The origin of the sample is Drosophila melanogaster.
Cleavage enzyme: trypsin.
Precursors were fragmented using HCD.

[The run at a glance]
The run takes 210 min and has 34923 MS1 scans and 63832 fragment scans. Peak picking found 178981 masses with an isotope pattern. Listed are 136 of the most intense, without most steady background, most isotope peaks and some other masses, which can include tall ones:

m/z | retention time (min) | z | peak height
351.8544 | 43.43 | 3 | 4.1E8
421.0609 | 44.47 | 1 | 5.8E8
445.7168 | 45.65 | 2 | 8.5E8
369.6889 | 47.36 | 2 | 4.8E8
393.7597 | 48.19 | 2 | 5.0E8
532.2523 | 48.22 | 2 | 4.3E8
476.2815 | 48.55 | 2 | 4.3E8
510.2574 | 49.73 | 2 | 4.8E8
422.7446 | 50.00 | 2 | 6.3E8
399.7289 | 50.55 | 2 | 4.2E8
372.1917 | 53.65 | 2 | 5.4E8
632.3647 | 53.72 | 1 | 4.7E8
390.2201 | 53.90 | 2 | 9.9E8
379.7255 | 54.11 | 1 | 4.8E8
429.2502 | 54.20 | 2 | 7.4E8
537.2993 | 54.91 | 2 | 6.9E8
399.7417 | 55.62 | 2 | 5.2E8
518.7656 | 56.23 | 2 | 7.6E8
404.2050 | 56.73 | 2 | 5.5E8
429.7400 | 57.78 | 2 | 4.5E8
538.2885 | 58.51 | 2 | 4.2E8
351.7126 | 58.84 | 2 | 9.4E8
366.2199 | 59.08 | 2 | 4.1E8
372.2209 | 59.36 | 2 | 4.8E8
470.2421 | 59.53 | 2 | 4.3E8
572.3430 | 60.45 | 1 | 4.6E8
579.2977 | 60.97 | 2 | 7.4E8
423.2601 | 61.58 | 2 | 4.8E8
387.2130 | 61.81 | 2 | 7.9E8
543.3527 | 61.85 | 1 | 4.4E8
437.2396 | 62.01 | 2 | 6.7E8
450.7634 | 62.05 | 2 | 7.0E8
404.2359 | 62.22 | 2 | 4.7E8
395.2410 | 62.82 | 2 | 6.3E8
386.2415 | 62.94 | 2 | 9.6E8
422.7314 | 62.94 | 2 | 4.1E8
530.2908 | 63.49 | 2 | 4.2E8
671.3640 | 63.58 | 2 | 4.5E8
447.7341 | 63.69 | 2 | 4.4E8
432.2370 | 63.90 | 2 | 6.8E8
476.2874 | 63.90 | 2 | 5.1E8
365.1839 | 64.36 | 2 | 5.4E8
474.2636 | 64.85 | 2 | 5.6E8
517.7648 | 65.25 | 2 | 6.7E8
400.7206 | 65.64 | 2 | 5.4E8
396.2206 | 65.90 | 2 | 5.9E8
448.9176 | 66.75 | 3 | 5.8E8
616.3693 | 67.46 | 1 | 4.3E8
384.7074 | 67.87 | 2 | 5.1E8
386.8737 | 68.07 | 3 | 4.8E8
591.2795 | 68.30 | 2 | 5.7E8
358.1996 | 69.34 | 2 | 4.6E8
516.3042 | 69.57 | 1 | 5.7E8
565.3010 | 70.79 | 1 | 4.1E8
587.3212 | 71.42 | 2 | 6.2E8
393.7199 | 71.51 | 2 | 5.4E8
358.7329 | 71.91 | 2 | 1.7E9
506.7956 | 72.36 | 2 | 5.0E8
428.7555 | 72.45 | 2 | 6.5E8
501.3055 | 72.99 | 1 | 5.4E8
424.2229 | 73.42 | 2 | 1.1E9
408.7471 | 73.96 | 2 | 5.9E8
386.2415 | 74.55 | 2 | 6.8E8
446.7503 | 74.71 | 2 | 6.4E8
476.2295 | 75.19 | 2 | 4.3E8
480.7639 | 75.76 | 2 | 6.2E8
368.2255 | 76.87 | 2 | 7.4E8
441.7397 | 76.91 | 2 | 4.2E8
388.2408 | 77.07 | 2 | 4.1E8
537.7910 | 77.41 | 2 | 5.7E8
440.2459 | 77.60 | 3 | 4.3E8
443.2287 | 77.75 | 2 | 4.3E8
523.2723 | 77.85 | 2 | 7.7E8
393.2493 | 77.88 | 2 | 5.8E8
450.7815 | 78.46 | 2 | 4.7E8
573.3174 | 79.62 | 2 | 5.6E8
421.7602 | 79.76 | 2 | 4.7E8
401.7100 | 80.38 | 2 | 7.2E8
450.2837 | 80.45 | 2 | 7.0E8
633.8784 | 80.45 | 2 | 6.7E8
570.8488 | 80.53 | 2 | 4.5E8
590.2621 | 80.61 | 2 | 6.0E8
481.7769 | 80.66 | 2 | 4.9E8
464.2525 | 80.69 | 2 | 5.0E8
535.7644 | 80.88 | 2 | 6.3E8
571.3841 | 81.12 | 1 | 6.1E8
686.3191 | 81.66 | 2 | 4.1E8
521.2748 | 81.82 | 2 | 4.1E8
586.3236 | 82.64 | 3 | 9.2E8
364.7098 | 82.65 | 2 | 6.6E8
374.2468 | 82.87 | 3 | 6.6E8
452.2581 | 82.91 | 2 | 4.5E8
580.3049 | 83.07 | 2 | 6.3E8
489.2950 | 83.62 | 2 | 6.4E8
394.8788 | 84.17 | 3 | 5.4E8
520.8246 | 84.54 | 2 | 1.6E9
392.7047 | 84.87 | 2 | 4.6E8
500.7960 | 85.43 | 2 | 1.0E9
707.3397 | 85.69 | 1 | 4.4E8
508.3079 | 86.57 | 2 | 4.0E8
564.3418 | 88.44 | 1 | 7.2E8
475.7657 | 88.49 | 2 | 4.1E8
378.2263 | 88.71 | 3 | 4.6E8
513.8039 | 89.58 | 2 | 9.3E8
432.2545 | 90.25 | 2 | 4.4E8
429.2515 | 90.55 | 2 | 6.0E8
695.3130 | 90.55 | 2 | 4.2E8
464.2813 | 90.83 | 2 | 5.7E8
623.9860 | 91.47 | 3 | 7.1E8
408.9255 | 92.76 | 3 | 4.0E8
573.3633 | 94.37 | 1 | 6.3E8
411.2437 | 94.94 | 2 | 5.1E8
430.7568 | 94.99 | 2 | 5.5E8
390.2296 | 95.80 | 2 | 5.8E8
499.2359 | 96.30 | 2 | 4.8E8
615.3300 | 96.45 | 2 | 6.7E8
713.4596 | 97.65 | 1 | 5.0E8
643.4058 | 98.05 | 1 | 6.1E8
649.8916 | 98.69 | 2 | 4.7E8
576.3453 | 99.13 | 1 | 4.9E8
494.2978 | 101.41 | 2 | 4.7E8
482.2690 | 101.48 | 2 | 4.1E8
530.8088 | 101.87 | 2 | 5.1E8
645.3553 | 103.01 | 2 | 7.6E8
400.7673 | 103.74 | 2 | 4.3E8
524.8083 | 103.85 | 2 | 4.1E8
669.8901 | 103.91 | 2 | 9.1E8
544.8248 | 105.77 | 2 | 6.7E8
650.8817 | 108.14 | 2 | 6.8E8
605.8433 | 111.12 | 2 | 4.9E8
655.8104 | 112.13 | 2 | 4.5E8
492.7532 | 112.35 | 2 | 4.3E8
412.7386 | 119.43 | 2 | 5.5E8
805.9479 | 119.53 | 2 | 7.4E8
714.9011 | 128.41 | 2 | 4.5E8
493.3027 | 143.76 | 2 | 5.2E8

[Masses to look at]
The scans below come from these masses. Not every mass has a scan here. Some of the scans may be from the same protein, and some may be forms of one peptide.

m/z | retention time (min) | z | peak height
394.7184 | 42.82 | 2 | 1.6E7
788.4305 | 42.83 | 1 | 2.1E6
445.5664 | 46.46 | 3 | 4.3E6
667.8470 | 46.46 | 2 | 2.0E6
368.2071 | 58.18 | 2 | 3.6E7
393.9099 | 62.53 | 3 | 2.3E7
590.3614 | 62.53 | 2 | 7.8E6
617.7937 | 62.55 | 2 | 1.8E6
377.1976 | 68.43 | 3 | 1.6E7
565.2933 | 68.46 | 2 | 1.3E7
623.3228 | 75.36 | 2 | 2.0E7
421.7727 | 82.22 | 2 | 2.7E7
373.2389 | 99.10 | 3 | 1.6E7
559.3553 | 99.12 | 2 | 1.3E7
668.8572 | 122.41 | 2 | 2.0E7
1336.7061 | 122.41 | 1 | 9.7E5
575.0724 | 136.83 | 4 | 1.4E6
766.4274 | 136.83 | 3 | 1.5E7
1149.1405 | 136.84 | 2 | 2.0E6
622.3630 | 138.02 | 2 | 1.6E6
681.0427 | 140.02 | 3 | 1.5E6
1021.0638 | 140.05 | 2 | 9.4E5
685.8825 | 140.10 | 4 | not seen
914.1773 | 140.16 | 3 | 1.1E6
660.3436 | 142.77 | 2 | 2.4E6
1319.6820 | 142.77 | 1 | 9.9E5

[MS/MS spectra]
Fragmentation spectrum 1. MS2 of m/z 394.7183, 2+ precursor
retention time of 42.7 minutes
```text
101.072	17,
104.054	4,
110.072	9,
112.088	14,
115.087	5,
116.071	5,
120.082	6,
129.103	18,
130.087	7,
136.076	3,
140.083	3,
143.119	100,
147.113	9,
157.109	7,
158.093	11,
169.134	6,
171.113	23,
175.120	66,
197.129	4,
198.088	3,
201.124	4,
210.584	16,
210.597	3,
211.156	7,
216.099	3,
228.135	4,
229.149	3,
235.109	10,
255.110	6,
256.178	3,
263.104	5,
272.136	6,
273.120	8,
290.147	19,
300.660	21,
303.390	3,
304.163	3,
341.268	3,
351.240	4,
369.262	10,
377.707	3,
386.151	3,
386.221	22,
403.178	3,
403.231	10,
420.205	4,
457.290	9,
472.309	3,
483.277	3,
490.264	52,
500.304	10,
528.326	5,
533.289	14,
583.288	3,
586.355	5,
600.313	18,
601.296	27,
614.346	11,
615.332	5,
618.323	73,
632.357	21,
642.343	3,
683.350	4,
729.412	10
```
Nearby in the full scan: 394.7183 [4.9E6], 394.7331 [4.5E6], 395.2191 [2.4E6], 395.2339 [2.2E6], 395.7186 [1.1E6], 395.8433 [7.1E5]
Annotation:
y1	175.120
y2	290.147
y3	403.231
y4	490.264
y5	618.323
b2	171.113
y1-H2O	157.109
y1-NH3	158.093
y2-H2O	272.136
y2-NH3	273.120
y5-H2O	600.313
y5-NH3	601.296
y5-H2O++	300.660
a2	143.119
internal-QS-H2O	198.088
internal-SI	201.124
internal-QS	216.099
internal-VQ	228.135
immonium Q	101.072
immonium R-NH3	112.088
Best match: AVQSIDR (near certain)
Source protein: Mitochondrial proton/calcium exchanger protein (Letm1, P91927)

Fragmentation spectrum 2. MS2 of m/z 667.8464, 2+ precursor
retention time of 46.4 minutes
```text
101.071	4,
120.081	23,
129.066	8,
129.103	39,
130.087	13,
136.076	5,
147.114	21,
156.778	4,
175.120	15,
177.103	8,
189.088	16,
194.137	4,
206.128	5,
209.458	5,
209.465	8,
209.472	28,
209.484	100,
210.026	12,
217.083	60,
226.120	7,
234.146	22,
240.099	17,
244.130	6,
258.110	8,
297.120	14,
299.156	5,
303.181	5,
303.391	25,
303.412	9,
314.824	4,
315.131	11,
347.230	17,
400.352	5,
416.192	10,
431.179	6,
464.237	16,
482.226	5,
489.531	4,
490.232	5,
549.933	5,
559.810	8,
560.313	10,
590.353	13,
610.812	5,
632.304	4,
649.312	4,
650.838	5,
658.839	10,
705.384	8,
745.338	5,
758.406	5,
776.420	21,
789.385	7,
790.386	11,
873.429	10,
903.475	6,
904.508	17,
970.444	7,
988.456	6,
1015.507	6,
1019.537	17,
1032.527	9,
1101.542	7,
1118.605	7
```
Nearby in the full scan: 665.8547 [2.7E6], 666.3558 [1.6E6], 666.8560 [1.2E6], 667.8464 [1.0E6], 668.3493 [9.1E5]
Annotation:
y1	147.114
y2	234.146
y3	347.230
y5	590.353
y6	705.384
y7	776.420
y8	904.508
y9	1019.537
y10	1118.605
y10++	559.810
b2	217.083
b4	431.179
b7	745.338
b8	873.429
b9	988.456
b10	1101.542
y1-H2O	129.103
y1-NH3	130.087
y7-H2O	758.406
b9-H2O	970.444
a2	189.088
precursor-H2O++	658.839
y10++ 13C	560.313
Best match: SEVDKADKDLSK (near certain)
Source protein: Mitochondrial proton/calcium exchanger protein (Letm1, P91927)

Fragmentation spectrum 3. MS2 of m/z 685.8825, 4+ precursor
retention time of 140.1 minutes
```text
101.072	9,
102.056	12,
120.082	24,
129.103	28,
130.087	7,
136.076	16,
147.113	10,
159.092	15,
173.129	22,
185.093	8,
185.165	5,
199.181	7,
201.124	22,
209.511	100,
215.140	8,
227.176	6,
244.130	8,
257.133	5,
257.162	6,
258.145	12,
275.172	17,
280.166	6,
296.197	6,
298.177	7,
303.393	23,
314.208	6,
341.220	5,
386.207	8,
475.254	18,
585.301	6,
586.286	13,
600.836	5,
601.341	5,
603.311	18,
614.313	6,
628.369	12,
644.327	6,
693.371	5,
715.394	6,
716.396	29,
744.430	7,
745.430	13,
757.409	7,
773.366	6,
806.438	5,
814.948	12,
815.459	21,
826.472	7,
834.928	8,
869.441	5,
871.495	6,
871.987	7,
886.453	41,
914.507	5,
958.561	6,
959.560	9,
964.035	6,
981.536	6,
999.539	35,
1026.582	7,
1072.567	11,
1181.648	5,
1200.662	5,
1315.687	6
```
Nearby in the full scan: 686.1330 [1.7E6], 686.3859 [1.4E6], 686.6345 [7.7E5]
Annotation:
y1	147.113
y2	275.172
y4	475.254
y5	603.311
y6	716.396
y7	815.459
y9	1072.567
y10	1200.662
y10++	600.836
y11	1315.687
y14++	814.948
y15++	871.495
b2	201.124
b5++	258.145
b6	628.369
b7	757.409
b8	886.453
b9	999.539
y1-H2O	129.103
y1-NH3	130.087
y2-H2O	257.162
y3-H2O	386.207
y5-H2O	585.301
y5-NH3	586.286
y14-NH3++	806.438
b9-H2O	981.536
b11-H2O	1181.648
b15-NH3++	826.472
a2	173.129
internal-LI-CO	199.181
internal-LI	227.176
internal-DK	244.130
internal-LIS-H2O	296.197
internal-LIS	314.208
internal-QVL	341.220
immonium Q	101.072
immonium E	102.056
y10++ 13C	601.341
Best match: LSDKAIEELISLLDKEQVLQAEQK (near certain)
Source protein: Mitochondrial proton/calcium exchanger protein (Letm1, P91927)

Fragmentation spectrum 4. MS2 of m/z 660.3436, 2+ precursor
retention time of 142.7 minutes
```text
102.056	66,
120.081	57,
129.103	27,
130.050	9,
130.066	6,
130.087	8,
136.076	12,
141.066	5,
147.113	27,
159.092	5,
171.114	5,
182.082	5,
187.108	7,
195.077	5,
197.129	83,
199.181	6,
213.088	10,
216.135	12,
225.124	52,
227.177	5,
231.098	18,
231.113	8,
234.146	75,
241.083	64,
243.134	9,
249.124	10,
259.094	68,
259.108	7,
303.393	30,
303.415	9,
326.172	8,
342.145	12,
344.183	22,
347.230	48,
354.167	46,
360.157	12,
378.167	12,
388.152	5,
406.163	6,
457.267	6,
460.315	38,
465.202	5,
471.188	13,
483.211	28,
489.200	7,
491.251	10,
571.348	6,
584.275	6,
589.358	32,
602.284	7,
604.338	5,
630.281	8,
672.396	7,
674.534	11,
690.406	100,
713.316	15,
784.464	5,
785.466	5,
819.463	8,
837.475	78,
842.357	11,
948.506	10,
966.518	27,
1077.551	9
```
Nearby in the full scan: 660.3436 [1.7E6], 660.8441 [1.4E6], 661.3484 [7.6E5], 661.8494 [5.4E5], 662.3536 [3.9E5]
Annotation:
y1	147.113
y2	234.146
y3	347.230
y4	460.315
y5	589.358
y6	690.406
y7	837.475
y8	966.518
b2	225.124
b3	354.167
b4	483.211
b5	630.281
y1-H2O	129.103
y1-NH3	130.087
y2-H2O	216.135
y5-H2O	571.348
y6-H2O	672.396
y7-H2O	819.463
y8-H2O	948.506
y9-H2O	1077.551
b4-H2O	465.202
b6-H2O	713.316
b7-H2O	842.357
a2	197.129
a3	326.172
a5	602.284
internal-LL-CO	199.181
internal-TE-H2O	213.088
internal-LL	227.177
internal-TE	231.098
internal-FT-H2O	231.113
internal-EE-H2O	241.083
internal-LE	243.134
internal-FT	249.124
internal-EE	259.094
internal-TEL	344.183
internal-EFT-H2O	360.157
internal-EFT	378.167
internal-EEF-H2O	388.152
internal-EEF	406.163
internal-TELL	457.267
internal-FTEL	491.251
immonium E	102.056
immonium F	120.081
Best match: [Gln->pyro-Glu]-QLEEFTELLSK (near certain)
Source protein: Mitochondrial proton/calcium exchanger protein (Letm1, P91927)

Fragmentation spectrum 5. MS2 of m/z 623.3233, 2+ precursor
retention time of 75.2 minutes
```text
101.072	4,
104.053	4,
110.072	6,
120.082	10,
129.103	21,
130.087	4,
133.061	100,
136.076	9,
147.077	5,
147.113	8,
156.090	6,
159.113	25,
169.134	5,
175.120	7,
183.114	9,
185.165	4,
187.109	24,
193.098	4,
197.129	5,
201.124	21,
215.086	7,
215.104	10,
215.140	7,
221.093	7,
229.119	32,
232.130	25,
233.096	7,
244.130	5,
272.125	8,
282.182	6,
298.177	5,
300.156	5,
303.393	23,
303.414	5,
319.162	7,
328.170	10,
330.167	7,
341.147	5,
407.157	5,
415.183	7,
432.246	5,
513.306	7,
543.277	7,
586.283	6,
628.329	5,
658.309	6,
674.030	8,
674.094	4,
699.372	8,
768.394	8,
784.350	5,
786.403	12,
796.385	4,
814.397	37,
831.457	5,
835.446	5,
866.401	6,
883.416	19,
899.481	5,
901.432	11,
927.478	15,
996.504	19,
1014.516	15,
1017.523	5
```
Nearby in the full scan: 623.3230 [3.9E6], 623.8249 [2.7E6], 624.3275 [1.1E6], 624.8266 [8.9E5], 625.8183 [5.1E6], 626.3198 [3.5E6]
Annotation:
y1	133.061
y2	232.130
y3	319.162
y4	432.246
y8	831.457
y10	1017.523
b2	229.119
b3	300.156
b4	415.183
b5	543.277
b6	658.309
b8	814.397
b9	927.478
b10	1014.516
y2-NH3	215.104
y5-H2O	513.306
b8-H2O	796.385
b10-H2O	996.504
a2	201.124
a8	786.403
a9	899.481
internal-SV-CO	159.113
internal-SV	187.109
internal-DK	244.130
internal-DGV	272.125
Best match: LDADKDGVISVN (near certain)
Source protein: Mitochondrial proton/calcium exchanger protein (Letm1, P91927)

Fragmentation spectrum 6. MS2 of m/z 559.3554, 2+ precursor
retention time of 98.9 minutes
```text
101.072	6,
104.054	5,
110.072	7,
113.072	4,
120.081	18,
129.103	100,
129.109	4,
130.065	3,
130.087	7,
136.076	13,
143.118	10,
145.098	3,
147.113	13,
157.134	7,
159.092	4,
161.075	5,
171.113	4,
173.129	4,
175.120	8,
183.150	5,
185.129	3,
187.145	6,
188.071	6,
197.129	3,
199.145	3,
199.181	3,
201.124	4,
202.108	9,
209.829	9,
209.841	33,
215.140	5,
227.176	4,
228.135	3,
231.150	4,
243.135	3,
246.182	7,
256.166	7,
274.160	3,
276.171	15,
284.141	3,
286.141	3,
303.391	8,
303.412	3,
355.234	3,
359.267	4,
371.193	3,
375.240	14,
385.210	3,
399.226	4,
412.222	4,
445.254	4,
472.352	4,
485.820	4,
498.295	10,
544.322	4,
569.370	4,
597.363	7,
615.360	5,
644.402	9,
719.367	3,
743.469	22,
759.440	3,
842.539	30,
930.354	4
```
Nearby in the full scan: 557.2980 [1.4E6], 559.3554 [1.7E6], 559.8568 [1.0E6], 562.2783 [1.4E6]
Annotation:
y1	147.113
y2	246.182
y3	359.267
y4	472.352
y6	644.402
y7	743.469
y8	842.539
y9++	485.820
b2	276.171
b3	375.240
b7	759.440
y1-H2O	129.103
y1-NH3	130.087
y5-H2O	569.370
internal-VVG	256.166
internal-GDL	286.141
internal-VVGD	371.193
internal-VGDL	385.210
internal-GDLL	399.226
immonium F	120.081
Best match: FKVVGDLLVK (near certain)
Source protein: Mitochondrial proton/calcium exchanger protein (Letm1, P91927)

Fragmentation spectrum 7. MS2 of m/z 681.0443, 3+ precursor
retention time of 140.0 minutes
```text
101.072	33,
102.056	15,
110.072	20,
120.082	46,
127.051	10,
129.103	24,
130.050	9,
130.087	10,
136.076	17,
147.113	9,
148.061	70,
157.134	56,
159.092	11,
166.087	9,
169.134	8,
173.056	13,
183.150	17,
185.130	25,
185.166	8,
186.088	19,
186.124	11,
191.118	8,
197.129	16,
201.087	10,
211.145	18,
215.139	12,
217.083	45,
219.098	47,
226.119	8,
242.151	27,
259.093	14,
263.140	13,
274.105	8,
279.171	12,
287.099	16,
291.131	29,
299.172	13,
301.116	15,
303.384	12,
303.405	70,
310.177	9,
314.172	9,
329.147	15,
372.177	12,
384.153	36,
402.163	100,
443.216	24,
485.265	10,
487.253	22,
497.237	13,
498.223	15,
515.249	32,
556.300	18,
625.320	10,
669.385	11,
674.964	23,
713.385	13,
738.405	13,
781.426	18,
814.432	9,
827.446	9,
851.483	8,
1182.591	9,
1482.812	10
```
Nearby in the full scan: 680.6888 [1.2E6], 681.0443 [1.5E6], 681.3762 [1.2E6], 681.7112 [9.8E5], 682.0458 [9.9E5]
Annotation:
y1	148.061
y2	219.098
b2	185.130
b3	314.172
b4	443.216
b5	556.300
b6	669.385
b13	1482.812
y1-H2O	130.050
y2-H2O	201.087
y3-H2O	329.147
b7-H2O	738.405
b8-H2O	851.483
a2	157.134
internal-IEE	372.177
internal-IEEL	485.265
immonium Q	101.072
immonium E	102.056
Best match: AIEELISLLDKEQVLQAE (very likely)
Source protein: Mitochondrial proton/calcium exchanger protein (Letm1, P91927)

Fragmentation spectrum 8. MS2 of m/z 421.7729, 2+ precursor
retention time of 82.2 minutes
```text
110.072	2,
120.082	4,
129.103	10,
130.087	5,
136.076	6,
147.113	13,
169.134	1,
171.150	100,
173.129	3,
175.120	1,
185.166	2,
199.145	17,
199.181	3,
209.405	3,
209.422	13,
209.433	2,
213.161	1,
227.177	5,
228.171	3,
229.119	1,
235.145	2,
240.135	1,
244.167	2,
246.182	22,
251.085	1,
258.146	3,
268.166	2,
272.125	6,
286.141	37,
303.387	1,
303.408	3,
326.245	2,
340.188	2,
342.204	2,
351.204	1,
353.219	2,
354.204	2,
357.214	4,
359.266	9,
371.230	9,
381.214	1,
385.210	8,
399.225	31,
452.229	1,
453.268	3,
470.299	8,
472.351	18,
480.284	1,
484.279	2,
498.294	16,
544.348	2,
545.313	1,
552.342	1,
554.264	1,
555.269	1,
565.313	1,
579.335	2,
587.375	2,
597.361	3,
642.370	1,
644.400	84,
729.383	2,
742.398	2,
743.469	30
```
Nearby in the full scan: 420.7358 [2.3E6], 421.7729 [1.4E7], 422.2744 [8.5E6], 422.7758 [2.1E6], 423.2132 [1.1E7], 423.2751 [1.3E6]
Relative to scan 6, this peptide measures about 275.17 Da lighter. The peaks in common include scan 6's y1, y2, y3, y4, y6 and y7. Moved by the same mass: scan 6's b7 to 484.279 (b5 here).
Annotation:
y1	147.113
y2	246.182
y3	359.266
y4	472.351
y5	587.375
y6	644.400
y7	743.469
b2	199.145
b5	484.279
b6	597.361
y1-H2O	129.103
y1-NH3	130.087
a2	171.150
a3	228.171
internal-LV-CO	185.166
internal-LL-CO	199.181
internal-LV	213.161
internal-LL	227.177
internal-DL	229.119
internal-VGD	272.125
internal-GDL	286.141
internal-LLV	326.245
internal-DLL	342.204
internal-VGDL	385.210
internal-GDLL	399.225
Best match: VVGDLLVK (near certain)
Source protein: Mitochondrial proton/calcium exchanger protein (Letm1, P91927)

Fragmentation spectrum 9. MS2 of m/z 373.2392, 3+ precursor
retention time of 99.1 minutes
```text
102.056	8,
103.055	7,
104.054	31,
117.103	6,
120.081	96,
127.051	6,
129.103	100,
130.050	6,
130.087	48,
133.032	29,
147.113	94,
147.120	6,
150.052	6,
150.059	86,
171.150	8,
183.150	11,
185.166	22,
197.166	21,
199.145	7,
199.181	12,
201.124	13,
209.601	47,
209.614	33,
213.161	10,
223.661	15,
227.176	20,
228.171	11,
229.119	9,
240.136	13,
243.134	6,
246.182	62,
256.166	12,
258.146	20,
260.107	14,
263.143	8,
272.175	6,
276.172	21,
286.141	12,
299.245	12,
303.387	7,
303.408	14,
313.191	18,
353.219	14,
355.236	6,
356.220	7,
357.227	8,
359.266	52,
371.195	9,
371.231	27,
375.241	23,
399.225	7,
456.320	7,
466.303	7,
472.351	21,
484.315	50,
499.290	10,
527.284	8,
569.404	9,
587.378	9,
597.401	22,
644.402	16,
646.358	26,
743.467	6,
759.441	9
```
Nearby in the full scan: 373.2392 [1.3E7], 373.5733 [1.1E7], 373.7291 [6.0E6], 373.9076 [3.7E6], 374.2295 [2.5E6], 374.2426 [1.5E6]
Same neutral mass as scan 6, at another charge and at about the same time. The peaks in common include that scan's b3, b7, y1, y2, y3, y4, y6 and y7.
Annotation:
y1	147.113
y2	246.182
y3	359.266
y4	472.351
y5	587.378
y6	644.402
y7	743.467
b2	276.172
b3	375.241
b6	646.358
b7	759.441
y1-H2O	129.103
y1-NH3	130.087
y2-H2O	228.171
b3-H2O	357.227
internal-VVG	256.166
internal-GDL	286.141
internal-VVGD	371.195
internal-GDLL	399.225
immonium F	120.081
Best match: FKVVGDLLVK (near certain)
Source protein: Mitochondrial proton/calcium exchanger protein (Letm1, P91927)

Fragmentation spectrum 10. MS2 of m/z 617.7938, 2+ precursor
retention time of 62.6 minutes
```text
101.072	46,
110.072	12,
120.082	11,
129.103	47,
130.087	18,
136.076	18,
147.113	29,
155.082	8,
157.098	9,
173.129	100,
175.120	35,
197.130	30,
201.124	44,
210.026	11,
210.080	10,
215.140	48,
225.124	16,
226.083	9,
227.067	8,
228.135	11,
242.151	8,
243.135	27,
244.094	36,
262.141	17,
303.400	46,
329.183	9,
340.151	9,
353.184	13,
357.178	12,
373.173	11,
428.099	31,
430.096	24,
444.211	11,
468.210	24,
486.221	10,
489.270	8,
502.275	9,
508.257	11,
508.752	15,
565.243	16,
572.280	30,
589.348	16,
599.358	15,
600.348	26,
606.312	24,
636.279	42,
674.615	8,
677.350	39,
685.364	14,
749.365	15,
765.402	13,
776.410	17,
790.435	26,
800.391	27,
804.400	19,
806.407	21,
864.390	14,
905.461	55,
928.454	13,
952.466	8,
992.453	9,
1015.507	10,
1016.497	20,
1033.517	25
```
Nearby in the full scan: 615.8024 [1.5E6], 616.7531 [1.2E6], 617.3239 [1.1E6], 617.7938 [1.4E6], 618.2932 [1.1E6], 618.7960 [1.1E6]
Annotation:
y1	175.120
y4	565.243
y5	636.279
y6	749.365
y7	864.390
y8	992.453
b2	243.135
b4	486.221
y5-CH4SO	572.280
y6-CH4SO	685.364
y7-CH4SO	800.391
y8-CH4SO	928.454
b2-H2O	225.124
b3-H2O	353.184
b4-H2O	468.210
a2	215.140
immonium Q	101.072
Best match: EIQDIANEM[Oxidation]R (near certain)
Source protein: Mitochondrial proton/calcium exchanger protein (Letm1, P91927)

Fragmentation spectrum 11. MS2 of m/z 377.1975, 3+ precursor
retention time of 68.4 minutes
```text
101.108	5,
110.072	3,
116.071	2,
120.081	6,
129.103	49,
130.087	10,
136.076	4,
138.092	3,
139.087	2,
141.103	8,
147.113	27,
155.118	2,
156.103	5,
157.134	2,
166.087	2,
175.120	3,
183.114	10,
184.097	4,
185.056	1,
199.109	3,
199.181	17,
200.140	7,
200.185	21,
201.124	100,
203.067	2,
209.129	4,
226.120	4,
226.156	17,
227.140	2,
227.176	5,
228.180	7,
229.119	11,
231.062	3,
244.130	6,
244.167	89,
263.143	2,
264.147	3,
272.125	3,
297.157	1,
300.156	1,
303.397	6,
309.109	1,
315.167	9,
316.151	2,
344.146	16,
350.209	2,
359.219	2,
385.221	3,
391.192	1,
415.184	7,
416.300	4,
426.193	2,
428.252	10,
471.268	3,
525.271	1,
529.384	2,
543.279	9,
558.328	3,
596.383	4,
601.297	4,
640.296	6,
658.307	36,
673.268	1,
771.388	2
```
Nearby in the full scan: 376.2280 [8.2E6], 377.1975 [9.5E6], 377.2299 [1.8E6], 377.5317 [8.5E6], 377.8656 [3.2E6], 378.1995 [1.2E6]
Annotation:
y1	147.113
y2	244.167
y5	558.328
b2	229.119
b3	344.146
b7	771.388
y1-H2O	129.103
y1-NH3	130.087
y2-H2O	226.156
y2-NH3	227.140
a2	201.124
a3	316.151
internal-AK	200.140
internal-DD-CO	203.067
internal-DD	231.062
internal-KD	244.130
internal-DLA	300.156
internal-AKD	315.167
internal-DDLA	415.184
internal-DLAK	428.252
immonium K	101.108
Best match: DLDDLAKDPK (near certain)
Source protein: Mitochondrial proton/calcium exchanger protein (Letm1, P91927)

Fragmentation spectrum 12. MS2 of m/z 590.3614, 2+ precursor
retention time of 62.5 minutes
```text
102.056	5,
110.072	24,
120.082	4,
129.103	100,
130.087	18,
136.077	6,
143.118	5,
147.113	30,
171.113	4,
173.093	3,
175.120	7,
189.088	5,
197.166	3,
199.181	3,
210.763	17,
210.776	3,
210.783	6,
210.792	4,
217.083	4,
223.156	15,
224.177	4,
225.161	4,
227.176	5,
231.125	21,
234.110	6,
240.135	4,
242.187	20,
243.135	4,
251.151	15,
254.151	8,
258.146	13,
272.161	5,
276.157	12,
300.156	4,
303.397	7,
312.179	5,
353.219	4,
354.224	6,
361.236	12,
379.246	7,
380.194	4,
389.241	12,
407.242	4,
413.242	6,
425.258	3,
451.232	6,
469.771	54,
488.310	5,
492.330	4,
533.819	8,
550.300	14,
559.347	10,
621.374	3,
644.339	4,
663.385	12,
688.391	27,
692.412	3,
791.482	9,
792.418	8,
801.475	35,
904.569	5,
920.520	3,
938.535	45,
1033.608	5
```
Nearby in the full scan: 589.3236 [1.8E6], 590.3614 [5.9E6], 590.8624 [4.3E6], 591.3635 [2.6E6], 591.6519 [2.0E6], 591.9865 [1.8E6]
Annotation:
y1	147.113
y2	276.157
y3	389.241
y4	488.310
y5	559.347
y6	688.391
y7	801.475
y8	938.535
y8++	469.771
y9++	533.819
b2	242.187
b3	379.246
b4	492.330
b5	621.374
b6	692.412
b7	791.482
b8	904.569
b9	1033.608
y1-H2O	129.103
y1-NH3	130.087
y2-H2O	258.146
y8-H2O	920.520
b2-H2O	224.177
b2-NH3	225.161
b3-H2O	361.236
internal-AV-CO	143.118
internal-AV	171.113
internal-HI-CO	223.156
internal-IE	243.135
internal-HI	251.151
internal-EAV	300.156
internal-HIE	380.194
internal-IEAV	413.242
internal-HIEA	451.232
immonium E	102.056
immonium H	110.072
Best match: LKHIEAVLEK (near certain)
Source protein: Mitochondrial proton/calcium exchanger protein (Letm1, P91927)

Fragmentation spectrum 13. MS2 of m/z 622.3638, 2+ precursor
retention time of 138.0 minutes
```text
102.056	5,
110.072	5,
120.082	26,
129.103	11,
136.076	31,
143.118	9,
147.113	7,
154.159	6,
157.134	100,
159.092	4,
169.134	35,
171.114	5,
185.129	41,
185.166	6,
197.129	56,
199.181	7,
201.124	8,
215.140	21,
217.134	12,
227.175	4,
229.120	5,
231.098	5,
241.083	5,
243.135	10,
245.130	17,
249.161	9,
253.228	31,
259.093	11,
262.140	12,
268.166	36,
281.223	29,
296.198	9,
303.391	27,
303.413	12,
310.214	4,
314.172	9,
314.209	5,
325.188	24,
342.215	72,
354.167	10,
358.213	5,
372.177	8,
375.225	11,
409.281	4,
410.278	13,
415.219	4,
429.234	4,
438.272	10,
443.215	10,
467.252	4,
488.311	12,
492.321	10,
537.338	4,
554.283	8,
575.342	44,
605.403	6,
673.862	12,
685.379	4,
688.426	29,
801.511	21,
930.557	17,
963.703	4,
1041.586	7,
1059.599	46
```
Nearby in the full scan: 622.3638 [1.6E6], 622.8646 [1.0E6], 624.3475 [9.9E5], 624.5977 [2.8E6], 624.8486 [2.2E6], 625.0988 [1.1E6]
Relative to scan 7, this peptide measures about 797.40 Da lighter. Recurring here: that scan's b2, b3 and b4.
Annotation:
y1	147.113
y2	262.140
y3	375.225
y4	488.311
y5	575.342
y6	688.426
y7	801.511
y8	930.557
y9	1059.599
b2	185.129
b3	314.172
b4	443.215
y1-H2O	129.103
y9-H2O	1041.586
a2	157.134
a4	415.219
internal-LIS-H2O	296.198
internal-LIS	314.209
internal-IEE-H2O	354.167
internal-IEE	372.177
internal-SLLD	429.234
immonium E	102.056
Best match: AIEELISLLDK (near certain)
Source protein: Mitochondrial proton/calcium exchanger protein (Letm1, P91927)

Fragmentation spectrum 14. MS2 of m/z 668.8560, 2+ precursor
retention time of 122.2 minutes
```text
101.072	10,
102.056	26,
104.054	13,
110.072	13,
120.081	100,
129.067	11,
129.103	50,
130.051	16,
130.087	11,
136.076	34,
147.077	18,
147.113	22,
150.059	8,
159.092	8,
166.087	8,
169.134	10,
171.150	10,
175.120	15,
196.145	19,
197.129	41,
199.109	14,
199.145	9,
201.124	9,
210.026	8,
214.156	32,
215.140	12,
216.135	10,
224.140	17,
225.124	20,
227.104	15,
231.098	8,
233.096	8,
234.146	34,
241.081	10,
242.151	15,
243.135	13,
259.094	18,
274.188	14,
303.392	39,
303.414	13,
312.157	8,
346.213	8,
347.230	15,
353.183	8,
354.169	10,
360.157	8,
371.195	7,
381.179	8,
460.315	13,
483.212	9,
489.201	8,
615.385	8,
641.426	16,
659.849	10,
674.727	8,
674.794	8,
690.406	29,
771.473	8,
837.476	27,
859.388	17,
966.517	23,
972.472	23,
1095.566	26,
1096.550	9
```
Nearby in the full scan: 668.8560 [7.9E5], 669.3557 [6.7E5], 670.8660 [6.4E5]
Against scan 4, this peptide measures about 17.02 Da heavier. The peaks in common include that scan's y1, y2, y3, y4, y6, y7 and y8. Moved by the same mass: that scan's b2 to 242.151, b3 to 371.195.
Annotation:
y1	147.113
y2	234.146
y3	347.230
y4	460.315
y6	690.406
y7	837.476
y8	966.517
y9	1095.566
b2	242.151
b3	371.195
y1-H2O	129.103
y1-NH3	130.087
y2-H2O	216.135
b2-H2O	224.140
b2-NH3	225.124
b3-H2O	353.183
b3-NH3	354.169
b4-NH3	483.212
b7-H2O	859.388
b8-H2O	972.472
a1	101.072
a2	214.156
precursor-H2O++	659.849
internal-LS	201.124
internal-LE-CO	215.140
internal-TE	231.098
internal-EE-H2O	241.081
internal-LE	243.135
internal-EE	259.094
immonium E	102.056
immonium F	120.081
Best match: QLEEFTELLSK (near certain)
Source protein: Mitochondrial proton/calcium exchanger protein (Letm1, P91927)

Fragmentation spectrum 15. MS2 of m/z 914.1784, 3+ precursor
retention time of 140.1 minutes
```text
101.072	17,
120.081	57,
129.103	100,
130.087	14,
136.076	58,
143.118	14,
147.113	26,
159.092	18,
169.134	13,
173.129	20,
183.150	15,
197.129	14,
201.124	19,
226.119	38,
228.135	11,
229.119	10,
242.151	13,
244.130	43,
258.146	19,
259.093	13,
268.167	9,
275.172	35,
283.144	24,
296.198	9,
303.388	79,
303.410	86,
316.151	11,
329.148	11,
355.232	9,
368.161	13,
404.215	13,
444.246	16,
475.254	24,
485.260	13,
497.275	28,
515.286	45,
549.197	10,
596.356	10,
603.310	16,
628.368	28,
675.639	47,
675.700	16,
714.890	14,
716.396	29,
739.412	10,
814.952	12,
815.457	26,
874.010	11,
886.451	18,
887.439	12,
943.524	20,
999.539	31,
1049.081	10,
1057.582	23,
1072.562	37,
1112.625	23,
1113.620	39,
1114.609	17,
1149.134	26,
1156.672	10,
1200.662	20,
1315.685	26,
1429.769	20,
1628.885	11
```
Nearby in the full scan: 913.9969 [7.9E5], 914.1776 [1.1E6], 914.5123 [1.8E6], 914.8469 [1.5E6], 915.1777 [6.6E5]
The same neutral mass as scan 3, at another charge and at about the same time. Shared peaks include that scan's y4, y5, y6, y7, y9, y10, y11 and y14++.
Annotation:
y1	147.113
y2	275.172
y3	404.215
y4	475.254
y5	603.310
y6	716.396
y7	815.457
y8	943.524
y9	1072.562
y10	1200.662
y11	1315.685
y12++	714.890
y14	1628.885
y14++	814.952
y19++	1113.620
y20++	1149.134
b2	201.124
b3	316.151
b4	444.246
b5	515.286
b5++	258.146
b6	628.368
b8	886.451
b9	999.539
b10	1112.625
y1-H2O	129.103
y1-NH3	130.087
b5-H2O	497.275
a2	173.129
internal-QV	228.135
internal-LD	229.119
internal-LQ	242.151
internal-DK	244.130
internal-EE	259.093
internal-QAE	329.148
internal-IEEL	485.260
immonium Q	101.072
Best match: LSDKAIEELISLLDKEQVLQAEQK (near certain)
Source protein: Mitochondrial proton/calcium exchanger protein (Letm1, P91927)

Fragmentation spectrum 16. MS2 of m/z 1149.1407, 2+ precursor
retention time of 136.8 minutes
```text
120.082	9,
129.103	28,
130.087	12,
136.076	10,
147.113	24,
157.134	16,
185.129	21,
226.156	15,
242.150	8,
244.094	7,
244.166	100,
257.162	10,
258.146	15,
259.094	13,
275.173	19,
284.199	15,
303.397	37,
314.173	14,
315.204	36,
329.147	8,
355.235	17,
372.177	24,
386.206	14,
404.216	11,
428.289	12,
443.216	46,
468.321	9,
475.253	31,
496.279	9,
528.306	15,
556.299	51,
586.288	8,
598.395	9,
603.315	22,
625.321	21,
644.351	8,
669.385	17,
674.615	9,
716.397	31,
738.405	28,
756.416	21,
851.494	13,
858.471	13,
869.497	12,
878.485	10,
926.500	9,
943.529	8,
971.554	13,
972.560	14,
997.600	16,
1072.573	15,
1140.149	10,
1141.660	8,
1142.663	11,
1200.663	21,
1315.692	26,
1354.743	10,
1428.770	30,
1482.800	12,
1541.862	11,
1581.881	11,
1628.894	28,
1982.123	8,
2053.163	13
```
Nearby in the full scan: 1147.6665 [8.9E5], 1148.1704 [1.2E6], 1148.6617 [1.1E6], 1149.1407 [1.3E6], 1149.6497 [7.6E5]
Against scan 7, this peptide measures about 256.16 Da heavier. The peaks in common include that scan's b2, b3, b4, b5, b6 and b13. Moved by the same mass: that scan's y1 to 404.216 (y3 here), y2 to 475.253 (y4 here).
Annotation:
y1	147.113
y2	275.173
y3	404.216
y4	475.253
y5	603.315
y6	716.397
y8	943.529
y9	1072.573
y10	1200.663
y11	1315.692
y12	1428.770
y13	1541.862
y14	1628.894
b2	185.129
b3	314.173
b4	443.216
b5	556.299
b6	669.385
b7	756.416
b8	869.497
b12	1354.743
b13	1482.800
b14	1581.881
y1-H2O	129.103
y1-NH3	130.087
y2-H2O	257.162
y2-NH3	258.146
y3-H2O	386.206
y5-NH3	586.288
y8-NH3	926.500
b7-H2O	738.405
b8-H2O	851.494
a2	157.134
a5	528.306
internal-LQ	242.150
internal-EE	259.094
internal-QAE	329.147
internal-IEE	372.177
Best match: AIEELISLLDKEQVLQAEQK (near certain)
Source protein: Mitochondrial proton/calcium exchanger protein (Letm1, P91927)

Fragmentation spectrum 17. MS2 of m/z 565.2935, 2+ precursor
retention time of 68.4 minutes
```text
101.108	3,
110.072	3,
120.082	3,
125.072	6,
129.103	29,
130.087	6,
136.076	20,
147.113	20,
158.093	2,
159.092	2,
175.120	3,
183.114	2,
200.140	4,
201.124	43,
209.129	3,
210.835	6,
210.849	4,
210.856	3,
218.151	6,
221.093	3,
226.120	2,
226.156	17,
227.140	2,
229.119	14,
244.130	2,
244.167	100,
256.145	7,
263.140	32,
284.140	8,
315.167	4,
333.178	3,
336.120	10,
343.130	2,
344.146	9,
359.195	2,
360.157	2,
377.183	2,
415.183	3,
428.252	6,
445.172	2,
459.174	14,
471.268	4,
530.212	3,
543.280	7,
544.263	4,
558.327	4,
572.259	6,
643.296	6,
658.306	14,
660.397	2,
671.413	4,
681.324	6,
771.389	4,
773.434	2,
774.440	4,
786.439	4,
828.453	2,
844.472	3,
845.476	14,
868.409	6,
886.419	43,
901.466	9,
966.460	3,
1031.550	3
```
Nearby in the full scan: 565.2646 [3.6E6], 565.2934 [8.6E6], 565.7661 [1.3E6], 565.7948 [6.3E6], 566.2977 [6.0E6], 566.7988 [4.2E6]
The same neutral mass as scan 11, at another charge and at about the same time. Shared peaks include that scan's b2, b3, b7, y1, y2 and y5.
Annotation:
y1	147.113
y2	244.167
y3	359.195
y5	558.327
y6	671.413
y7	786.439
y8	901.466
b2	229.119
b3	344.146
b4	459.174
b5	572.259
b6	643.296
b7	771.389
b8	886.419
y1-H2O	129.103
y1-NH3	130.087
y2-H2O	226.156
y2-NH3	227.140
b8-H2O	868.409
a2	201.124
a5	544.263
internal-AK	200.140
internal-KD	244.130
internal-AKD	315.167
internal-DDLA	415.183
internal-DLAK	428.252
immonium K	101.108
Best match: DLDDLAKDPK (near certain)
Source protein: Mitochondrial proton/calcium exchanger protein (Letm1, P91927)

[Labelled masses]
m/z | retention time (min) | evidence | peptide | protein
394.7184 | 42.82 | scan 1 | AVQSIDR | Letm1
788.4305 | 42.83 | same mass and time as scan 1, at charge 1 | AVQSIDR | Letm1
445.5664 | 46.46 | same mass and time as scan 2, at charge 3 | SEVDKADKDLSK | Letm1
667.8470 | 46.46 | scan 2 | SEVDKADKDLSK | Letm1
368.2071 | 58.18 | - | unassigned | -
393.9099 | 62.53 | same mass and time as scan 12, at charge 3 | LKHIEAVLEK | Letm1
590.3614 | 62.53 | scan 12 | LKHIEAVLEK | Letm1
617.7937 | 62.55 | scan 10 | EIQDIANEM[Oxidation]R | Letm1
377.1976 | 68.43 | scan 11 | DLDDLAKDPK | Letm1
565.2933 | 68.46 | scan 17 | DLDDLAKDPK | Letm1
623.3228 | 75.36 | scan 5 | LDADKDGVISVN | Letm1
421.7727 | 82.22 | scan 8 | VVGDLLVK | Letm1
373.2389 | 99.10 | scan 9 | FKVVGDLLVK | Letm1
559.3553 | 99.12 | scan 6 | FKVVGDLLVK | Letm1
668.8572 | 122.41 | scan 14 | QLEEFTELLSK | Letm1
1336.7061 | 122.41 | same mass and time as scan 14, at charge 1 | QLEEFTELLSK | Letm1
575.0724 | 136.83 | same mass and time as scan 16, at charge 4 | AIEELISLLDKEQVLQAEQK | Letm1
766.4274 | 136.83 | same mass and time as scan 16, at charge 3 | AIEELISLLDKEQVLQAEQK | Letm1
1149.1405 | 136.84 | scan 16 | AIEELISLLDKEQVLQAEQK | Letm1
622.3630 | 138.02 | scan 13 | AIEELISLLDK | Letm1
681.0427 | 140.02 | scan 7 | AIEELISLLDKEQVLQAE | Letm1
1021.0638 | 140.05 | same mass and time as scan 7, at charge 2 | AIEELISLLDKEQVLQAE | Letm1
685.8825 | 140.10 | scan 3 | LSDKAIEELISLLDKEQVLQAEQK | Letm1
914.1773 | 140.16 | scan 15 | LSDKAIEELISLLDKEQVLQAEQK | Letm1
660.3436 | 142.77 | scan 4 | [Gln->pyro-Glu]-QLEEFTELLSK | Letm1
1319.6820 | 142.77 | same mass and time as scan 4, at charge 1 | [Gln->pyro-Glu]-QLEEFTELLSK | Letm1

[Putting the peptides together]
- Scans 1, 2, 3, 4, 5, 6, 7, 8, 9, 10, 11, 12, 13, 14, 15, 16 and 17: 13 peptides of Mitochondrial proton/calcium exchanger protein (Letm1, P91927). These scans cover residues 689-710, 715-721, 730-740, 772-781, 809-832, 849-860, 871-880 and 912-921 of its 1013 residues.